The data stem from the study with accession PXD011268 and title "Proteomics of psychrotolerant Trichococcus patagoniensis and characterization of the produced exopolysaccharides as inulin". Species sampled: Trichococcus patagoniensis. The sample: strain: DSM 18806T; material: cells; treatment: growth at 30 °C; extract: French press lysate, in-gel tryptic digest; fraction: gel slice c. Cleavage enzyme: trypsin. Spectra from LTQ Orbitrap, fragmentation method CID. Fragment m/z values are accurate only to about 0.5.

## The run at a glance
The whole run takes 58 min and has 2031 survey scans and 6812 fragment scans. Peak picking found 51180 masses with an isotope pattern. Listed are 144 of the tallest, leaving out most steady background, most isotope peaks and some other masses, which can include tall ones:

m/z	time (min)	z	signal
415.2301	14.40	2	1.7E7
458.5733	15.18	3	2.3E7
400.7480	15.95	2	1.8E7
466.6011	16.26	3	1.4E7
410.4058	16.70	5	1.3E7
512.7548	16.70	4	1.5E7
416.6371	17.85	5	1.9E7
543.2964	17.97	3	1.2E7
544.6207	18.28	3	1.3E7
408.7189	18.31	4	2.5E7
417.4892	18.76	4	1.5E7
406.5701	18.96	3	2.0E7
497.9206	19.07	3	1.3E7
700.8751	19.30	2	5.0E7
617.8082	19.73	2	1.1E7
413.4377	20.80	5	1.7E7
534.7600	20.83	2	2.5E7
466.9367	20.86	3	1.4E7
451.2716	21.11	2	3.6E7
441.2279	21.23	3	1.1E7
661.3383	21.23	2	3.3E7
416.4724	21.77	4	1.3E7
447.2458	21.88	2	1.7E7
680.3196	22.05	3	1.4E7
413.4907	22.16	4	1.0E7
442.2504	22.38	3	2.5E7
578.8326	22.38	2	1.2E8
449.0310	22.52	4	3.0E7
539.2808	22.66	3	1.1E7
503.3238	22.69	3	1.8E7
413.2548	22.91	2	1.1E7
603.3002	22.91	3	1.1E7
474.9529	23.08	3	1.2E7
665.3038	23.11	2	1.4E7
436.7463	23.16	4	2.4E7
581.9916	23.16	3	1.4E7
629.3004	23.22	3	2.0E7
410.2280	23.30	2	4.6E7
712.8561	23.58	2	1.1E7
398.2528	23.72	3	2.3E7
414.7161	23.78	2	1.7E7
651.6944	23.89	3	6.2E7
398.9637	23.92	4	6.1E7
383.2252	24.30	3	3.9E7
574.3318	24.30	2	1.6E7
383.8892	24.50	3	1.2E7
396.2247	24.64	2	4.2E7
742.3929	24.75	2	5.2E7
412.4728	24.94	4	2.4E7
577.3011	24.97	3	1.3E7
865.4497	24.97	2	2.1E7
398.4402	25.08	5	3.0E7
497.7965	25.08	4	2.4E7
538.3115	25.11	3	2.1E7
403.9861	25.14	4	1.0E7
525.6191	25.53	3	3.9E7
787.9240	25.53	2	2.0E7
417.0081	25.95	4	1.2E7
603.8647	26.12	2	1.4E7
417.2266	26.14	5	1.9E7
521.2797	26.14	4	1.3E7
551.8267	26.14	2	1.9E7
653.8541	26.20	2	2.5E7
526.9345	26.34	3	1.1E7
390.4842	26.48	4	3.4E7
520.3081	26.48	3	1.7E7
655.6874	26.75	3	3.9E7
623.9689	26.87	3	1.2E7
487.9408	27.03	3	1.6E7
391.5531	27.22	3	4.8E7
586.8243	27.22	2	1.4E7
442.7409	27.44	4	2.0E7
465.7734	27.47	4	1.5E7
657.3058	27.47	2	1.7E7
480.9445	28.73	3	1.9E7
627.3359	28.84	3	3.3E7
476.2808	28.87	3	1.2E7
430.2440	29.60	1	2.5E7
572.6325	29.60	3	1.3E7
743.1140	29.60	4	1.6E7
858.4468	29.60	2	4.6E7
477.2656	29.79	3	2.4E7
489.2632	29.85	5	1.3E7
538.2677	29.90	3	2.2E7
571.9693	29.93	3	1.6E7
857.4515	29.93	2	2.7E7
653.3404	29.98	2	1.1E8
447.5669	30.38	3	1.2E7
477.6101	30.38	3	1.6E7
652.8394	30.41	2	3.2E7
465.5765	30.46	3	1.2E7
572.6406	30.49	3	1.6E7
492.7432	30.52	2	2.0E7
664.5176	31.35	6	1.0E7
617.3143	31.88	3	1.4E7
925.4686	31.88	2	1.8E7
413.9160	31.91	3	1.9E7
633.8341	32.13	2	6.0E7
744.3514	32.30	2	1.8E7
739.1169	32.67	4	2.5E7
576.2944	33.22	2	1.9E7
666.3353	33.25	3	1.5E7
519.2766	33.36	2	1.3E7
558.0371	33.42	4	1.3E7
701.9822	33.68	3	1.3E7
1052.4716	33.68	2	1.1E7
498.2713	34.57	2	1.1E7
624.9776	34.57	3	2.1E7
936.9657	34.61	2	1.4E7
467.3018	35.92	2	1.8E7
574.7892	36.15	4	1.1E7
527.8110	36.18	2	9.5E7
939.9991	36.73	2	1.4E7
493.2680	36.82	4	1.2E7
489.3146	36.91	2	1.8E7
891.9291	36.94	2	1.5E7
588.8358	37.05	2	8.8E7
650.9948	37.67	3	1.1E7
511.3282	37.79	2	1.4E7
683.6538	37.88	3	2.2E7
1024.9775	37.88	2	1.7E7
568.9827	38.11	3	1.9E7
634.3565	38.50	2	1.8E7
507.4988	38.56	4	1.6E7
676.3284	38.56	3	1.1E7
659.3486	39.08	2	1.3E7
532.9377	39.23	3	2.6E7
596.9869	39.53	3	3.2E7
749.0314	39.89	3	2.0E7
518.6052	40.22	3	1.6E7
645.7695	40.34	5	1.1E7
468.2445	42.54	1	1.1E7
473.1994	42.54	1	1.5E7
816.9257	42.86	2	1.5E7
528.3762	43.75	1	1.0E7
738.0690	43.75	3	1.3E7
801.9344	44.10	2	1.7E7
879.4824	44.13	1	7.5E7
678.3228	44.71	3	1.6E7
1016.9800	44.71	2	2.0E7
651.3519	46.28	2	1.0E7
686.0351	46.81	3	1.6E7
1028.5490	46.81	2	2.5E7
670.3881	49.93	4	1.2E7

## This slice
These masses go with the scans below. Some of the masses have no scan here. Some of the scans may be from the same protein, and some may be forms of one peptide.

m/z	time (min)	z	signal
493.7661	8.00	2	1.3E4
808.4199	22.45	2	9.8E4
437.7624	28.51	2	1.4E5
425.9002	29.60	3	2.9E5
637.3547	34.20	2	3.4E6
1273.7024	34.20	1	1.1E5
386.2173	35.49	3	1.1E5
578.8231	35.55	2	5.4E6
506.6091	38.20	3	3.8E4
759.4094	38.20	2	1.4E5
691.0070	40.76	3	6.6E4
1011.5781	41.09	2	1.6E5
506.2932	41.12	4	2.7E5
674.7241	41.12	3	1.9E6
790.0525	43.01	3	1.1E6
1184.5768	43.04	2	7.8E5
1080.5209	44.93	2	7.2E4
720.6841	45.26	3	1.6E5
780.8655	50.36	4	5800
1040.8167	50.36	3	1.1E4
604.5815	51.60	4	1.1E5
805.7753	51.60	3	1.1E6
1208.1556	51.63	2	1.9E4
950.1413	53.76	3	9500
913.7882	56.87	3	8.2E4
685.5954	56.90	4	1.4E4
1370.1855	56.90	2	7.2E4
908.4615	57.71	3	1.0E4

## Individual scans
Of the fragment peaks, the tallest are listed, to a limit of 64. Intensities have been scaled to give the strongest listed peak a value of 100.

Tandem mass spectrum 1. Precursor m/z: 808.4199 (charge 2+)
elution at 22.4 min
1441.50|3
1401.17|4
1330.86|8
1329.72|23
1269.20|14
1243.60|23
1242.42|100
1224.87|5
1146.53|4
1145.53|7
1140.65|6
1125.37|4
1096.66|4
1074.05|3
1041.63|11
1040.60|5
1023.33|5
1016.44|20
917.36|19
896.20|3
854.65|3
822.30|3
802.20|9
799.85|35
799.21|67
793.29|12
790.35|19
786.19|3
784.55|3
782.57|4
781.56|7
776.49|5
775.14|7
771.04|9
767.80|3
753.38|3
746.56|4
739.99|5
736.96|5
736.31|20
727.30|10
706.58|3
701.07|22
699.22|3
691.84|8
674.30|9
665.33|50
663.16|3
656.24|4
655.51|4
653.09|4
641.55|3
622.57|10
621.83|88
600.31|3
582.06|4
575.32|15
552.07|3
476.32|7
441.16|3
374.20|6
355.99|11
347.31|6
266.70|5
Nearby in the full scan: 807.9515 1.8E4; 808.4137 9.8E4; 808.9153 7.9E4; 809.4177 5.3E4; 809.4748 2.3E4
Possible sequences:
1) GSAASPEVDKVVEATR	high, 99%
Interpreted peaks: y11 at 1242.42, y11^2 at 621.83, precursor-H2O^2 at 799.21, y12^2 at 665.33, y12 at 1329.72, y11 13C at 1243.60, y13^2 at 701.07, y9 at 1016.44, y14^2 at 736.31, y8 at 917.36, y5 at 575.32, b5-H2O at 355.99, b11 at 1041.63, y14-H2O^2 at 727.30, y7 at 802.20, y6 at 674.30, y15-H2O^2 at 771.04, y12 13C at 1330.86, y13-H2O^2 at 691.84, y4 at 476.32, y10 at 1145.53, b12 at 1140.65, b5 at 374.20, b11-H2O at 1023.33, b7-H2O at 582.06, y10 13C at 1146.53, b8 at 699.22, a9 at 786.19, b15 at 1441.50, b7 at 600.31

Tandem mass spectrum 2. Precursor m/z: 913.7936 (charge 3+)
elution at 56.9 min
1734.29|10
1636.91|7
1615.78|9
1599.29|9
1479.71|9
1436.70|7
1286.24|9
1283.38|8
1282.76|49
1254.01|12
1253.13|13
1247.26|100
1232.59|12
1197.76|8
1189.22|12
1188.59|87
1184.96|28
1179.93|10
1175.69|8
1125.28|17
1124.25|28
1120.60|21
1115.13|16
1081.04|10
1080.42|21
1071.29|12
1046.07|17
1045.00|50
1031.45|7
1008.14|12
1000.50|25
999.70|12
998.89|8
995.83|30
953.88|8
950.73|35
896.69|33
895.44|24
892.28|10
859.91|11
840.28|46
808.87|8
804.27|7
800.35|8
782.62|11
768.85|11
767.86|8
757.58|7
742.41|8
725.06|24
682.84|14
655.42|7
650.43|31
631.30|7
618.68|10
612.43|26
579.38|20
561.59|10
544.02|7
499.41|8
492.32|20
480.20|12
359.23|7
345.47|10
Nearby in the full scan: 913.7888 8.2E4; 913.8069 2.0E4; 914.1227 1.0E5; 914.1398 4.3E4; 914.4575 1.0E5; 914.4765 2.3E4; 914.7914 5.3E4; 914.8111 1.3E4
Possible sequences:
1) LSGIQIIDPADYAELDEM[Oxidation]VASFVAR	high, 99%
Interpreted peaks: b23^2 at 1247.26, b24^2 at 1282.76, b8 at 840.28, y17^2 at 950.73, y8 at 896.69, y6 at 650.43, b18^2 at 995.83, y21^2 at 1184.96, b6 at 612.43, y4 at 492.32, y5 at 579.38, y12-H2O^2 at 682.84, b22-H2O^2 at 1189.22, y18^2 at 1008.14, y3 at 345.47, b20^2 at 1081.04, y14^2 at 808.87, y18-H2O^2 at 998.89, b5 at 499.41, y13-NH3 at 1436.70

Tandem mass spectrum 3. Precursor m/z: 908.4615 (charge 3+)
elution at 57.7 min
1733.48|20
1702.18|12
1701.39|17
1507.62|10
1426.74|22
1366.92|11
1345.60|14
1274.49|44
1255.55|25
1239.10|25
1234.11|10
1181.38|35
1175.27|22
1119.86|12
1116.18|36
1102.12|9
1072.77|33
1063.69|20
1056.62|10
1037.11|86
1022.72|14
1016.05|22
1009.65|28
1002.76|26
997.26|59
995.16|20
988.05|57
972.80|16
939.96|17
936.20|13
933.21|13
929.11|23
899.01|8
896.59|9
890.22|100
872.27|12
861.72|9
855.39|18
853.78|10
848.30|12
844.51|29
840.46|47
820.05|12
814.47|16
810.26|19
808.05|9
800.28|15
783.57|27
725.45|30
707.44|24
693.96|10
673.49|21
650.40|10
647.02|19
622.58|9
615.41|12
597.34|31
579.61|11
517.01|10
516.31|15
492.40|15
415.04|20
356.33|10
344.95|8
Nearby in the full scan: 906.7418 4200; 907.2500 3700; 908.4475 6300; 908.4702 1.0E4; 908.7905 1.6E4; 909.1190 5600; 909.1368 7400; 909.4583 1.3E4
Against scan 2, the neutral mass is about 16.00 Da lighter. The peaks in common include scan 2's b8, y4 and y6. Shifted by that mass, divided by the ion's charge: scan 2's b18^2 to 988.05, b20^2 to 1072.77.
Possible sequences:
1) LSGIQIIDPADYAELDEMVASFVAR	fairly high, 90%
Interpreted peaks: b18^2 at 988.05, b8 at 840.46, b21^2 at 1116.18, b22-H2O^2 at 1181.38, b20^2 at 1072.77, b7 at 725.45, y9 at 1009.65, b7-H2O at 707.44, y4 at 492.40, y19^2 at 1056.62, y6 at 650.40

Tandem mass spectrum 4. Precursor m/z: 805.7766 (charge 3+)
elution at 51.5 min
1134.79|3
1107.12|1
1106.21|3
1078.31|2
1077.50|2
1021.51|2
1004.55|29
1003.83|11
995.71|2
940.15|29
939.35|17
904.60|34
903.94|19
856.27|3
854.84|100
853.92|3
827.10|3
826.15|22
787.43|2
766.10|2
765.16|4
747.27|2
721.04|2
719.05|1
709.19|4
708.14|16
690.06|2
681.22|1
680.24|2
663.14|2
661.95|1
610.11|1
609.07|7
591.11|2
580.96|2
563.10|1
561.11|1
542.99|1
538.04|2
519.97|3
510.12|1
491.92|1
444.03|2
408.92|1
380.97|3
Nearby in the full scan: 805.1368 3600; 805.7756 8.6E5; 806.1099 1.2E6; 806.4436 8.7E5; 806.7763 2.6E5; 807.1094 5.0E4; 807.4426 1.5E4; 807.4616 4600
Possible sequences:
1) FGGFEAVGPILQGLNKPISDLSR	high, 99%
Interpreted peaks: y16^2 at 854.84, y19^2 at 1004.55, y15^2 at 826.15, y17^2 at 903.94, y18^2 at 939.35, b7 at 708.14, b6 at 609.07, b8 at 765.16, b7 13C at 709.19, y22^2 at 1134.79, y21^2 at 1106.21, a4 at 380.97, b5-H2O at 519.97, a7 at 680.24, b5 at 538.04, y7 at 787.43, b8 13C at 766.10, b6 13C at 610.11

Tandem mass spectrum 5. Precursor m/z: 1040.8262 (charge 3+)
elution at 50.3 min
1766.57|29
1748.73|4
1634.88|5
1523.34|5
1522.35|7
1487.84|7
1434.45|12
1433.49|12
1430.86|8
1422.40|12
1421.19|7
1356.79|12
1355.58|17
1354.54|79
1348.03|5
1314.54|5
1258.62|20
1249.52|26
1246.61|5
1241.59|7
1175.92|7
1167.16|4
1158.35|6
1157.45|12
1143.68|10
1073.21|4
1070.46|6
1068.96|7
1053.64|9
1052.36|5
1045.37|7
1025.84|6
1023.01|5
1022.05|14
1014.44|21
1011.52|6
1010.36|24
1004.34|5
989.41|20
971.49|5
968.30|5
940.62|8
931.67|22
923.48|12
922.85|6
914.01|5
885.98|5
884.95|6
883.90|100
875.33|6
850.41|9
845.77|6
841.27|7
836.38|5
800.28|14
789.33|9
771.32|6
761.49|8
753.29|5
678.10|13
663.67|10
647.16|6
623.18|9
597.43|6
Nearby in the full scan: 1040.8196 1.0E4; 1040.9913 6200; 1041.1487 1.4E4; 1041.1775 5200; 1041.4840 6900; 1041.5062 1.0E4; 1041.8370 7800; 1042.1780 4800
Possible sequences:
1) AQGVHTTLDTC[Carbamidomethyl]GLPFTYDEPFFSQFNK	high, 99%
Interpreted peaks: y14^2 at 883.90, b13 at 1354.54, y14 at 1766.57, b22^2 at 1249.52, y15-H2O^2 or b17^2 at 931.67, y8 at 1014.44, b18^2 at 989.41, y10 at 1258.62, b13 13C at 1355.58, b15^2 at 800.28, b13^2 at 678.10, b9 at 923.48, y19^2 at 1157.45, y9 at 1143.68, b16^2 at 850.41, y5 at 623.18, b25^2 at 1430.86, y15^2 at 940.62, b26^2 at 1487.84, b21^2 at 1175.92, y6-NH3 at 753.29, b24-H2O^2 at 1348.03, y22^2 at 1314.54, y14-H2O at 1748.73

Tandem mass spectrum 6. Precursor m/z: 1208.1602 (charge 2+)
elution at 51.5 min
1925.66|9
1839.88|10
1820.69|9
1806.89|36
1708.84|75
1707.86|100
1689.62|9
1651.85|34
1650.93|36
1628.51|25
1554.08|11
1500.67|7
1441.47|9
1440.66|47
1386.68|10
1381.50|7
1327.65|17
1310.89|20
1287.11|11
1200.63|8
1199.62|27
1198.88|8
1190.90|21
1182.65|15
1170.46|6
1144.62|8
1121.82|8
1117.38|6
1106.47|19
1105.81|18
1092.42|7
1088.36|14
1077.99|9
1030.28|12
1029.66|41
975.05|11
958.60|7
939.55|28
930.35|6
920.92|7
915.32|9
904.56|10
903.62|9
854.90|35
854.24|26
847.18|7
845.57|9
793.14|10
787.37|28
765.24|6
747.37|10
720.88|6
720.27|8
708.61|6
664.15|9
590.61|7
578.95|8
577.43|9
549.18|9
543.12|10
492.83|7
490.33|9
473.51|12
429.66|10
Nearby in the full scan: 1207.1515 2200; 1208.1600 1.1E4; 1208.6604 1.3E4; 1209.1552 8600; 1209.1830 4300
The same neutral mass as scan 4, in a different charge state and at about the same time. Recurring here: that scan's b8, y7, y16^2, y18^2 and y21^2.
Possible sequences:
1) FGGFEAVGPILQGLNKPISDLSR	high, 99%
Interpreted peaks: y16 at 1707.86, y16 13C at 1708.84, y13 at 1440.66, y9 at 1029.66, y15 at 1650.93, y17 at 1806.89, y16^2 at 854.90, y15 13C at 1651.85, y7 at 787.37, y18^2 at 939.55, y11 at 1199.62, y21^2 at 1106.47, y12 at 1327.65, y11-NH3 at 1182.65, b11 at 1088.36, b14 at 1386.68, b8-H2O at 747.37, y8 at 915.32, y5 at 577.43, y13 13C at 1441.47, y12^2 at 664.15, y20^2 or b21^2 at 1077.99, y16-H2O^2 at 845.57, y4 at 490.33, precursor-H2O^2 at 1198.88, y11 13C at 1200.63, b15 at 1500.67, y13^2 at 720.88, y18-H2O^2 at 930.35, b8 at 765.24

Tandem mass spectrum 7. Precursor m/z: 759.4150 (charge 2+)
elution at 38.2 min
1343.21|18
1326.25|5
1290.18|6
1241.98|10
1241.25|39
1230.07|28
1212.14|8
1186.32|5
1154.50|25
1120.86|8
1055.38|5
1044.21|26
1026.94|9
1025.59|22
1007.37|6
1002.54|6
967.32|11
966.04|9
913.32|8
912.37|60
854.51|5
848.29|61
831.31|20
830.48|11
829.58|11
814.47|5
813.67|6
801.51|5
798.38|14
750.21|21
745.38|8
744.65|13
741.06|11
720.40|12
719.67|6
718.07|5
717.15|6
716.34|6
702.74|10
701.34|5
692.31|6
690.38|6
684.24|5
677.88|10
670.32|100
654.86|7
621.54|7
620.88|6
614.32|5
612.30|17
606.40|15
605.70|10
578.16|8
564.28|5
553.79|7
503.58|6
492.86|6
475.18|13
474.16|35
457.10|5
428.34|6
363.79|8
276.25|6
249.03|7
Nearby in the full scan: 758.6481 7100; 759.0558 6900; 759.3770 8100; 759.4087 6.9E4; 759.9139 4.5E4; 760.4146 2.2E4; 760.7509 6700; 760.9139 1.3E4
Possible sequences:
1) YLSEINQPVWIR	high, 99%
Interpreted peaks: y5 at 670.32, b7 at 848.29, y7 at 912.37, y10 at 1241.25, y3 at 474.16, b9 at 1044.21, y9 at 1154.50, y8 at 1025.59, precursor-H2O^2 at 750.21, b7-NH3 at 831.31, y10-H2O^2 at 612.30, b5 at 606.40, y6 at 798.38, b6 at 720.40, b7-H2O at 830.48, y11^2 at 677.88, b3 at 363.79, y7 13C at 913.32, a5 at 578.16, a2 at 249.03, a6 at 692.31, y8-H2O at 1007.37

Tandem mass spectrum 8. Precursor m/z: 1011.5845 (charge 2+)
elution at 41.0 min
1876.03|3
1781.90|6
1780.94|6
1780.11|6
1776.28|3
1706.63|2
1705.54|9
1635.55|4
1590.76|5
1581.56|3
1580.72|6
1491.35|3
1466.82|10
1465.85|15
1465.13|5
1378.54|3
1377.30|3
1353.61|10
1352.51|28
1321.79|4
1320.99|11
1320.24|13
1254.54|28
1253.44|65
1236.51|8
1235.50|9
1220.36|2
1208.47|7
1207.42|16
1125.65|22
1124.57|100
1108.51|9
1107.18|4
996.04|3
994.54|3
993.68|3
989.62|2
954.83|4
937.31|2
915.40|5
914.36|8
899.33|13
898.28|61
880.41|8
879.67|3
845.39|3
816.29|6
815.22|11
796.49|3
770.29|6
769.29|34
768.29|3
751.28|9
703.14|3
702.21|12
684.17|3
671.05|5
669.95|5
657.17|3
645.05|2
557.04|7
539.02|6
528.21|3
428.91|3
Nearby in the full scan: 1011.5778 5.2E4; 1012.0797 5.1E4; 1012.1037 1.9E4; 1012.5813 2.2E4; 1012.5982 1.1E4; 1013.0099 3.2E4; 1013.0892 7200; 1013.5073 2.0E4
Possible sequences:
1) LKAEDLVEPIVIGNVDAVK	high, 99%
Interpreted peaks: y11 at 1124.57, y12 at 1253.44, b8 at 898.28, b7 at 769.29, y12 13C at 1254.54, y13 at 1352.51, y11 13C at 1125.65, b11 at 1207.42, y14 at 1465.85, b8 13C at 899.33, y7 at 702.21, y8 at 815.22, y14 13C at 1466.82, y13 13C at 1353.61, b7-H2O at 751.28, b16 at 1705.54, y12-H2O at 1235.50, b10 at 1108.51, y9 at 914.36, b8-H2O at 880.41, b5 at 557.04, b11 13C at 1208.47, y8 13C at 816.29, b5-H2O at 539.02, y15 at 1580.72, b7 13C at 770.29, y9 13C at 915.40, b15 at 1590.76, y18^2 at 954.83, b18 at 1876.03, y7 13C at 703.14, y15 13C at 1581.56, y7-H2O at 684.17, b16 13C at 1706.63, y6 at 645.05

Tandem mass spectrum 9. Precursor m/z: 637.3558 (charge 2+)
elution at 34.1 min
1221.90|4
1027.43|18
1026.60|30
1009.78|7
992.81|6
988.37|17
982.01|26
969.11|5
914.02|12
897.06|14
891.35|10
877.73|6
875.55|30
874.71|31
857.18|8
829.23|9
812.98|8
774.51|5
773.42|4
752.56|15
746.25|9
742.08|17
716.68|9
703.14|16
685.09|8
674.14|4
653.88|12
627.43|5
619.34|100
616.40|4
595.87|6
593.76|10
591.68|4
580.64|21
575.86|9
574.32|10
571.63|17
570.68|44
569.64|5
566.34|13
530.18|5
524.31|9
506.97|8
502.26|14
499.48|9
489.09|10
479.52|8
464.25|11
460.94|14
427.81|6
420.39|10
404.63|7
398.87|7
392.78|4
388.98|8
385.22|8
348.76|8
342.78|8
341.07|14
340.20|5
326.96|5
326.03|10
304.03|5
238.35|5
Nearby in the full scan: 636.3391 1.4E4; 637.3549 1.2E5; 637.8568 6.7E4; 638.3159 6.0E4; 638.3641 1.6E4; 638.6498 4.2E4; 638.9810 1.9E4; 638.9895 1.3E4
Possible sequences:
1) TAIITANQTLLD	high, 99%
Interpreted peaks: y9 at 988.37, y6 at 703.14, y4 at 460.94, b7 or y6-H2O at 685.09, y8-H2O at 857.18

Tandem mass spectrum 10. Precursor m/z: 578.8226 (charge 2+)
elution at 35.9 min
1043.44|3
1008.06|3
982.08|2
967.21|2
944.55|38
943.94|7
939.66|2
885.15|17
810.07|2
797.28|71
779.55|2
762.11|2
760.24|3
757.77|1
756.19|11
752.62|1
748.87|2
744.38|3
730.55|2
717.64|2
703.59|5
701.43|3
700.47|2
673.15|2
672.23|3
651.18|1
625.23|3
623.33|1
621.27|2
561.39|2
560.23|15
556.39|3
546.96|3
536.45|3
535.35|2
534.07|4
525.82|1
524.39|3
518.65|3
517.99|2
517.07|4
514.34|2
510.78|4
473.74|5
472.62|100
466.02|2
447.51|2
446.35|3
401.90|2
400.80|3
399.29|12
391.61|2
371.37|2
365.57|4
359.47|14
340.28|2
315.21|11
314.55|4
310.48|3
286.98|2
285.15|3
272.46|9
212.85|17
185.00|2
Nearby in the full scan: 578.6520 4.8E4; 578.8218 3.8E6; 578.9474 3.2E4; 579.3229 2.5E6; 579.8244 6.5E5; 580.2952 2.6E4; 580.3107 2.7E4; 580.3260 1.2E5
Possible sequences:
1) IVFPEGLEPR	high, 99%
Interpreted peaks: y8^2 at 472.62, y7 at 797.28, y8 at 944.55, b8 at 885.15, b2 at 212.85, y7^2 at 399.29, b7 at 756.19, b6-H2O at 625.23, y9 at 1043.44, a2 at 185.00

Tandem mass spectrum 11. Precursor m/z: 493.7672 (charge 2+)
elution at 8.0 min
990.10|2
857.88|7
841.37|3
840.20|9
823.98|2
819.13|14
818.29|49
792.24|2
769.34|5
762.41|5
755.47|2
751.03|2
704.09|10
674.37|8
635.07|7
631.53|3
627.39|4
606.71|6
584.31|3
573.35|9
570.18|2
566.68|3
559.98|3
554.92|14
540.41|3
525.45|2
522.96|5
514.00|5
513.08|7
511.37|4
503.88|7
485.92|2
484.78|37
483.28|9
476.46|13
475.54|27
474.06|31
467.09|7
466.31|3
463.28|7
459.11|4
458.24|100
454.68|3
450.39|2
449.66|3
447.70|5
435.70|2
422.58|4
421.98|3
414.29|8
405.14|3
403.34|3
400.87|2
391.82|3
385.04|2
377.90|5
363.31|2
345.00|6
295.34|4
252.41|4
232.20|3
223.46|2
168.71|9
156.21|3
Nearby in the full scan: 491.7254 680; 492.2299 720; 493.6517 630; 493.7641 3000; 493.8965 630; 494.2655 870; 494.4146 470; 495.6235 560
Possible sequences:
1) APGSTVAGQAK	high, 99%
Interpreted peaks: y10^2 at 458.24, y9 at 818.29, precursor-H2O^2 at 484.78, y5 at 474.06, y9 13C at 819.13, b2 at 168.71, b10 at 840.20, y6 at 573.35, y7 at 674.37, b6 at 513.08, b9 at 769.34, b7 at 584.31, b10 13C at 841.37, y4-H2O at 385.04

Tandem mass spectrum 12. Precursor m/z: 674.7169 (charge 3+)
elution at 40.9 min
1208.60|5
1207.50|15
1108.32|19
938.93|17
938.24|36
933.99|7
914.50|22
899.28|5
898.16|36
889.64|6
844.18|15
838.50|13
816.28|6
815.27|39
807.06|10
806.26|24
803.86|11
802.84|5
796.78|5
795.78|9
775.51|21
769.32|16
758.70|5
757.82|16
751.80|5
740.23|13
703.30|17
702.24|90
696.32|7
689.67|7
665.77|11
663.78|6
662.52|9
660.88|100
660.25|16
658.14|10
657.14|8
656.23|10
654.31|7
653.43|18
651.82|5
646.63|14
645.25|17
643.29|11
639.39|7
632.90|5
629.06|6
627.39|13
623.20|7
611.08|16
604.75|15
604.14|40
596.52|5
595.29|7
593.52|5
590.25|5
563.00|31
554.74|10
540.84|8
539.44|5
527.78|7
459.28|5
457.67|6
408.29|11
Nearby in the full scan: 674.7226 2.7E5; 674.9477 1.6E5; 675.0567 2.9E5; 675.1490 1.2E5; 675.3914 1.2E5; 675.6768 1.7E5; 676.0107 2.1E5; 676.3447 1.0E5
Same neutral mass as scan 8, at another charge and at about the same time. Shared peaks include scan 8's b7, b11, y6, y7, y8 and y9.
Possible sequences:
1) LKAEDLVEPIVIGNVDAVK	fairly high, 90%
Interpreted peaks: b12^2 at 660.88, y7 at 702.24, b11^2 at 604.14, y8 at 815.27, b18^2 at 938.24, y11^2 at 563.00, y9 at 914.50, y7 13C at 703.30, y6 at 645.25, b7 at 769.32, b11 at 1207.50, y12^2 at 627.39, y8^2 at 408.29, b10^2 at 554.74, b15^2 at 795.78, b11-H2O^2 at 595.29, y9^2 at 457.67, y8 13C at 816.28, b11 13C at 1208.60, b12-H2O^2 at 651.82

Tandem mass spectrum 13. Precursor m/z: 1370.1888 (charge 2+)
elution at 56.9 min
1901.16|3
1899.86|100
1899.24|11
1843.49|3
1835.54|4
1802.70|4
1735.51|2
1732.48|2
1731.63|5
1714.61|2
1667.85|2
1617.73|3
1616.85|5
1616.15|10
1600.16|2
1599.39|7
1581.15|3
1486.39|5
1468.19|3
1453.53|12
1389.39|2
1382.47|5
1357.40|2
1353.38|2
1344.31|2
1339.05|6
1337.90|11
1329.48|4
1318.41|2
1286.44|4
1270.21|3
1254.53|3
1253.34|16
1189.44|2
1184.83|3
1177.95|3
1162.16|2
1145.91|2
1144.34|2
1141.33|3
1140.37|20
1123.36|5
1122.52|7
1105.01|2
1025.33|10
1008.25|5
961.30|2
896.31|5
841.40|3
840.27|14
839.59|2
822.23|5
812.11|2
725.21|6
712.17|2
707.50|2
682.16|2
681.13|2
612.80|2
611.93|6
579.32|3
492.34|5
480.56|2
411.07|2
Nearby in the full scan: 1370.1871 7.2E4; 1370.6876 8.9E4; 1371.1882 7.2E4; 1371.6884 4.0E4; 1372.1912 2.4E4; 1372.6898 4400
The same neutral mass as scan 2, at another charge and at about the same time. Recurring here: that scan's b8, y5, y8 and y21^2.
Possible sequences:
1) LSGIQIIDPADYAELDEM[Oxidation]VASFVAR	high, 99%
Interpreted peaks: y17 at 1899.86, y10 at 1140.37, y11 at 1253.34, b8 at 840.27, y13 at 1453.53, y9 at 1025.33, b7 at 725.21, y15 at 1731.63, y12 at 1382.47, y8 at 896.31, b8-H2O at 822.23, b12 at 1286.44, a13 at 1329.48, y16 at 1802.70, y11 13C at 1254.53, b8 13C at 841.40, y5 at 579.32, y21^2 at 1184.83, y10 13C at 1141.33, b13 at 1357.40, y15 13C at 1732.48

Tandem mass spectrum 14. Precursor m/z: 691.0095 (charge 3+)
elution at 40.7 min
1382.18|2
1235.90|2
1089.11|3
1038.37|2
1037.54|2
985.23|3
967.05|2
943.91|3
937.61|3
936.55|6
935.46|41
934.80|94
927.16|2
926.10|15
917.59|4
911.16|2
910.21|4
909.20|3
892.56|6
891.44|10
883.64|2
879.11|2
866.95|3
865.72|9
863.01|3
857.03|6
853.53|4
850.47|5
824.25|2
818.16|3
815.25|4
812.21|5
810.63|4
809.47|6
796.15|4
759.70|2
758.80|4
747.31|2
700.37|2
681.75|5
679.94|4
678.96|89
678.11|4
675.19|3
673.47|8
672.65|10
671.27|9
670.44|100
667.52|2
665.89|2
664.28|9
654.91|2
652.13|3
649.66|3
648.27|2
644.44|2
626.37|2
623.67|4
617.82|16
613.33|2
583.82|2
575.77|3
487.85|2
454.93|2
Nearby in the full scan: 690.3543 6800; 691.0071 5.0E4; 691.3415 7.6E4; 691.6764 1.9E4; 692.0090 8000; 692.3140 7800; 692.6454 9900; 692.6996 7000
Possible sequences:
1) TTSGTQIFYYFDGSDLKK	high, 99%
Interpreted peaks: y16^2 at 934.80, y16-H2O^3 or y10^2 at 617.82, y16-H2O^2 at 926.10, y15^2 or y8-H2O at 891.44, y14^2 at 863.01

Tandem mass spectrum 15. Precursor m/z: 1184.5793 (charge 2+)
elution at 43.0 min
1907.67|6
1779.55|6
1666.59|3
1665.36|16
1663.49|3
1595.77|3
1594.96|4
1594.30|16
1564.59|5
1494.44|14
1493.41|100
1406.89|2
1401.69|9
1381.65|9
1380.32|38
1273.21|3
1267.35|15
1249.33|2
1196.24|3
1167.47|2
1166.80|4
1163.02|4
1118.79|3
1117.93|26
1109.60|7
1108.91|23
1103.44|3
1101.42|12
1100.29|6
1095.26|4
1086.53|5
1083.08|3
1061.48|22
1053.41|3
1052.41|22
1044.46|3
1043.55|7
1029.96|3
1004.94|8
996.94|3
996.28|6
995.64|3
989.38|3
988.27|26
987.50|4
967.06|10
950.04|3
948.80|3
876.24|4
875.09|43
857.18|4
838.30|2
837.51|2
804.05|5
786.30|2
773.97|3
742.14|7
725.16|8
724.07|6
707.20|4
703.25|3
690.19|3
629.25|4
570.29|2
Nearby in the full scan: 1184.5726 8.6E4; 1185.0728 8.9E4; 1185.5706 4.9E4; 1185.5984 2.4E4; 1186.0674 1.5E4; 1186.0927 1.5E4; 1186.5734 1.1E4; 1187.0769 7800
Possible sequences:
1) GC[Carbamidomethyl]NEEDVYKTAIITANQTLLD	high, 99%
Interpreted peaks: b13 at 1493.41, y8 at 875.09, b12 at 1380.32, y9 at 988.27, b20^2 at 1117.93, b20-H2O^2 at 1108.91, b19-H2O^2 at 1052.41, b19^2 at 1061.48, b14 at 1594.30, b15 at 1665.36, b11 at 1267.35, b13 13C at 1494.44, y10 at 1101.42, b8 at 967.06, y13 at 1401.69, b16 at 1779.55, y14 at 1564.59, b7 at 804.05, y8 13C at 876.24, y8-H2O at 857.18, b9 at 1095.26, b10 at 1196.24, y6 at 703.25, y9 13C at 989.38, b11-H2O at 1249.33

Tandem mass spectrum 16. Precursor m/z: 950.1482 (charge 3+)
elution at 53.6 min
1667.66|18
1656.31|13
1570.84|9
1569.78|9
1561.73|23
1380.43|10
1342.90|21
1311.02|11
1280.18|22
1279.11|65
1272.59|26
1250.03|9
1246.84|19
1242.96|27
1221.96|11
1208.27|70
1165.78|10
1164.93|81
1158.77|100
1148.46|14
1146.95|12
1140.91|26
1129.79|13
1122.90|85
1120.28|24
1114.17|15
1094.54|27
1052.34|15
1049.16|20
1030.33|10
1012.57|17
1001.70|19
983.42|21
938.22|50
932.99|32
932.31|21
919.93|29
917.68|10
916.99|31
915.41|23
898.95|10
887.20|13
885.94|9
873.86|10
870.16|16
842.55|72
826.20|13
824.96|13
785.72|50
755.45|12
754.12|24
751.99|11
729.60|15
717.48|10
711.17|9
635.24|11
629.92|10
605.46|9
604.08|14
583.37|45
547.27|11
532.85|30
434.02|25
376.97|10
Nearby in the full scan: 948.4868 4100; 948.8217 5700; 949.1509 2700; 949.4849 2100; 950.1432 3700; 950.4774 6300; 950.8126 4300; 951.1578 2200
Possible sequences:
1) FLFADC[Carbamidomethyl]AININPNAQELAEIAVESAK	high, 99%
Interpreted peaks: b21^2 at 1158.77, b20^2 at 1122.90, y16^2 at 842.55, b22^2 at 1208.27, y15^2 at 785.72, b8 at 938.22, b10^2 at 583.37, y5 at 532.85, b23^2 at 1272.59, y4 at 434.02, b6 at 754.12, b14 at 1561.73, b18^2 at 1001.70, y19^2 at 1012.57, b9 at 1052.34, b10-NH3 at 1148.46, y6 at 604.08, y7 at 717.48, y17^2 at 898.95, y10 at 1030.33, y15 13C at 1570.84, y15 at 1569.78

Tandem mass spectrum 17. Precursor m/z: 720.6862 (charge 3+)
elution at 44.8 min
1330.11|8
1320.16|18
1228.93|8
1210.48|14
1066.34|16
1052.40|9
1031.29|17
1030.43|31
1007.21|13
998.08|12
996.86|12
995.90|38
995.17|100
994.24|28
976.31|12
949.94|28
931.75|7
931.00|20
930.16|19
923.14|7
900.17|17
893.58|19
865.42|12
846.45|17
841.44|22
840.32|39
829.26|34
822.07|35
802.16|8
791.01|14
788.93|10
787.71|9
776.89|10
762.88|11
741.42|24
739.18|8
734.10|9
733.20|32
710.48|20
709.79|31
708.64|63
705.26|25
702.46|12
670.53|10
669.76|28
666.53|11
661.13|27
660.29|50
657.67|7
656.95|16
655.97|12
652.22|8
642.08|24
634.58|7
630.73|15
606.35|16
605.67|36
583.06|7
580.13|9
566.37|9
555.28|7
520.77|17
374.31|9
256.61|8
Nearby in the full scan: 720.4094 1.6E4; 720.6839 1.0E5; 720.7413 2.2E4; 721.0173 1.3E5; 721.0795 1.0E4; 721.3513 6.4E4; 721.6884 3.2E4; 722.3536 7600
Possible sequences:
1) TAEMFEIQPNVALM[Oxidation]SFSTK	fairly high, 90%
Interpreted peaks: b15^2 at 840.32, y11^2 at 605.67, b7 at 822.07, y7 at 829.26, y18^2 at 1030.43, y12^2 at 669.76, y17^2 at 994.24, y16^2 at 930.16, y8 at 900.17, b11^2 at 630.73, y14^2 at 791.01, y11 at 1210.48, b18^2 at 1007.21, b12^2 at 666.53, b5 at 580.13

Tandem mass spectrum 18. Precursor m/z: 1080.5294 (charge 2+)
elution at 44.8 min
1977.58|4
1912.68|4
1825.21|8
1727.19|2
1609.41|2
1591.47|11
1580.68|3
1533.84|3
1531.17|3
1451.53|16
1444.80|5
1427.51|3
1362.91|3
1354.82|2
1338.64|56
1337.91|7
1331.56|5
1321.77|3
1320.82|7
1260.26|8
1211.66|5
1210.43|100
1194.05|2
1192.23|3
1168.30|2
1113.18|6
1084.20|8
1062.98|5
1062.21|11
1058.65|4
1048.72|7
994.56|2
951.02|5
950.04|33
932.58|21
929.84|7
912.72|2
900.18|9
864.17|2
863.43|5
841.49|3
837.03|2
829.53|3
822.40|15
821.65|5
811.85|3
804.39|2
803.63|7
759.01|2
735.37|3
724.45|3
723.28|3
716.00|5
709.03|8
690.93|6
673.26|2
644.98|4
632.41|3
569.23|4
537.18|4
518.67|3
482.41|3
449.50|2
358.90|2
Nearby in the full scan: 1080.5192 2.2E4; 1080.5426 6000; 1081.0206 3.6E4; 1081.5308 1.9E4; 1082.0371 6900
Same neutral mass as scan 17, in a different charge state and at about the same time. The peaks in common include scan 17's b7, y8, y11 and y16^2.
Possible sequences:
1) TAEMFEIQPNVALM[Oxidation]SFSTK	high, 99%
Interpreted peaks: y11 at 1210.43, y12 at 1338.64, b8 at 950.04, y13 at 1451.53, b7 at 822.40, b14 at 1591.47, y8 at 900.18, b6 at 709.03, b11 at 1260.26, y16^2 at 929.84, b6-H2O at 690.93, b12 at 1331.56, b8 13C at 951.02, y6 at 716.00, b17 at 1912.68, y5 at 569.23, y14 at 1580.68, b13-NH3 at 1427.51

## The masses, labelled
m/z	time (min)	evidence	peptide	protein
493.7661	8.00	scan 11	APGSTVAGQAK	Phosphate acetyltransferase (A0A2T5IBR3)
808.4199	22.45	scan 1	GSAASPEVDKVVEATR	Phosphate acetyltransferase (A0A2T5IBR3)
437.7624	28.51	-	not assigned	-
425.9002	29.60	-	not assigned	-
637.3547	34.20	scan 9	TAIITANQTLLD	Phosphate acetyltransferase (A0A2T5IBR3)
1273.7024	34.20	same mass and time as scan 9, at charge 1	TAIITANQTLLD	Phosphate acetyltransferase (A0A2T5IBR3)
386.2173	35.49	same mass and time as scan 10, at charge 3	IVFPEGLEPR	Phosphate acetyltransferase (A0A2T5IBR3)
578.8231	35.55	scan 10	IVFPEGLEPR	Phosphate acetyltransferase (A0A2T5IBR3)
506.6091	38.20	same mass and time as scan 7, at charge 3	YLSEINQPVWIR	Pyruvate formate-lyase-activating enzyme (A0A2T5IKW2)
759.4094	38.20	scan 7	YLSEINQPVWIR	Pyruvate formate-lyase-activating enzyme (A0A2T5IKW2)
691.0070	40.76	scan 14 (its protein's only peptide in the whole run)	TTSGTQIFYYFDGSDLKK	Outer membrane lipoprotein-sorting protein (A0A2T5IPQ8) (rests on one peptide)
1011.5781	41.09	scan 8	LKAEDLVEPIVIGNVDAVK	Phosphate acetyltransferase (A0A2T5IBR3)
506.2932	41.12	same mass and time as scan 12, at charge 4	LKAEDLVEPIVIGNVDAVK	Phosphate acetyltransferase (A0A2T5IBR3)
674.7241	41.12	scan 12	LKAEDLVEPIVIGNVDAVK	Phosphate acetyltransferase (A0A2T5IBR3)
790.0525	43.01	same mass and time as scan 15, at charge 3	GC[Carbamidomethyl]NEEDVYKTAIITANQTLLD	Phosphate acetyltransferase (A0A2T5IBR3)
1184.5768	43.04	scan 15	GC[Carbamidomethyl]NEEDVYKTAIITANQTLLD	Phosphate acetyltransferase (A0A2T5IBR3)
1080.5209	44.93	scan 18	TAEMFEIQPNVALM[Oxidation]SFSTK	Phosphate acetyltransferase (A0A2T5IBR3)
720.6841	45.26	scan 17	TAEMFEIQPNVALM[Oxidation]SFSTK	Phosphate acetyltransferase (A0A2T5IBR3)
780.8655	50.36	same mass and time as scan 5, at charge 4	AQGVHTTLDTC[Carbamidomethyl]GLPFTYDEPFFSQFNK	Pyruvate formate-lyase-activating enzyme (A0A2T5IKW2)
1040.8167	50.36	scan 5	AQGVHTTLDTC[Carbamidomethyl]GLPFTYDEPFFSQFNK	Pyruvate formate-lyase-activating enzyme (A0A2T5IKW2)
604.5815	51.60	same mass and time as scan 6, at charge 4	FGGFEAVGPILQGLNKPISDLSR	Phosphate acetyltransferase (A0A2T5IBR3)
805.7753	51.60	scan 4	FGGFEAVGPILQGLNKPISDLSR	Phosphate acetyltransferase (A0A2T5IBR3)
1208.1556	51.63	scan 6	FGGFEAVGPILQGLNKPISDLSR	Phosphate acetyltransferase (A0A2T5IBR3)
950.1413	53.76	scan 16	FLFADC[Carbamidomethyl]AININPNAQELAEIAVESAK	Phosphate acetyltransferase (A0A2T5IBR3)
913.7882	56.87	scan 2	LSGIQIIDPADYAELDEM[Oxidation]VASFVAR	Phosphate acetyltransferase (A0A2T5IBR3)
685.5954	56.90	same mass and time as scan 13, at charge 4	LSGIQIIDPADYAELDEM[Oxidation]VASFVAR	Phosphate acetyltransferase (A0A2T5IBR3)
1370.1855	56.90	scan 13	LSGIQIIDPADYAELDEM[Oxidation]VASFVAR	Phosphate acetyltransferase (A0A2T5IBR3)
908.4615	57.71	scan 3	LSGIQIIDPADYAELDEMVASFVAR	Phosphate acetyltransferase (A0A2T5IBR3)

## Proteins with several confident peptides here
- Scans 1, 2, 3, 4, 6, 8, 9, 10, 11, 12, 13, 15, 16, 17 and 18: 10 peptides of Phosphate acetyltransferase (C8U37_12332, A0A2T5IBR3). These scans cover residues 55-64, 72-90, 100-124, 198-258, 288-298 and 318-361 of its 361 residues.
- Scans 5 and 7: 2 peptides of Pyruvate formate-lyase-activating enzyme (C8U37_10828, A0A2T5IKW2). These scans cover residues 98-124 and 161-172 of its 253 residues.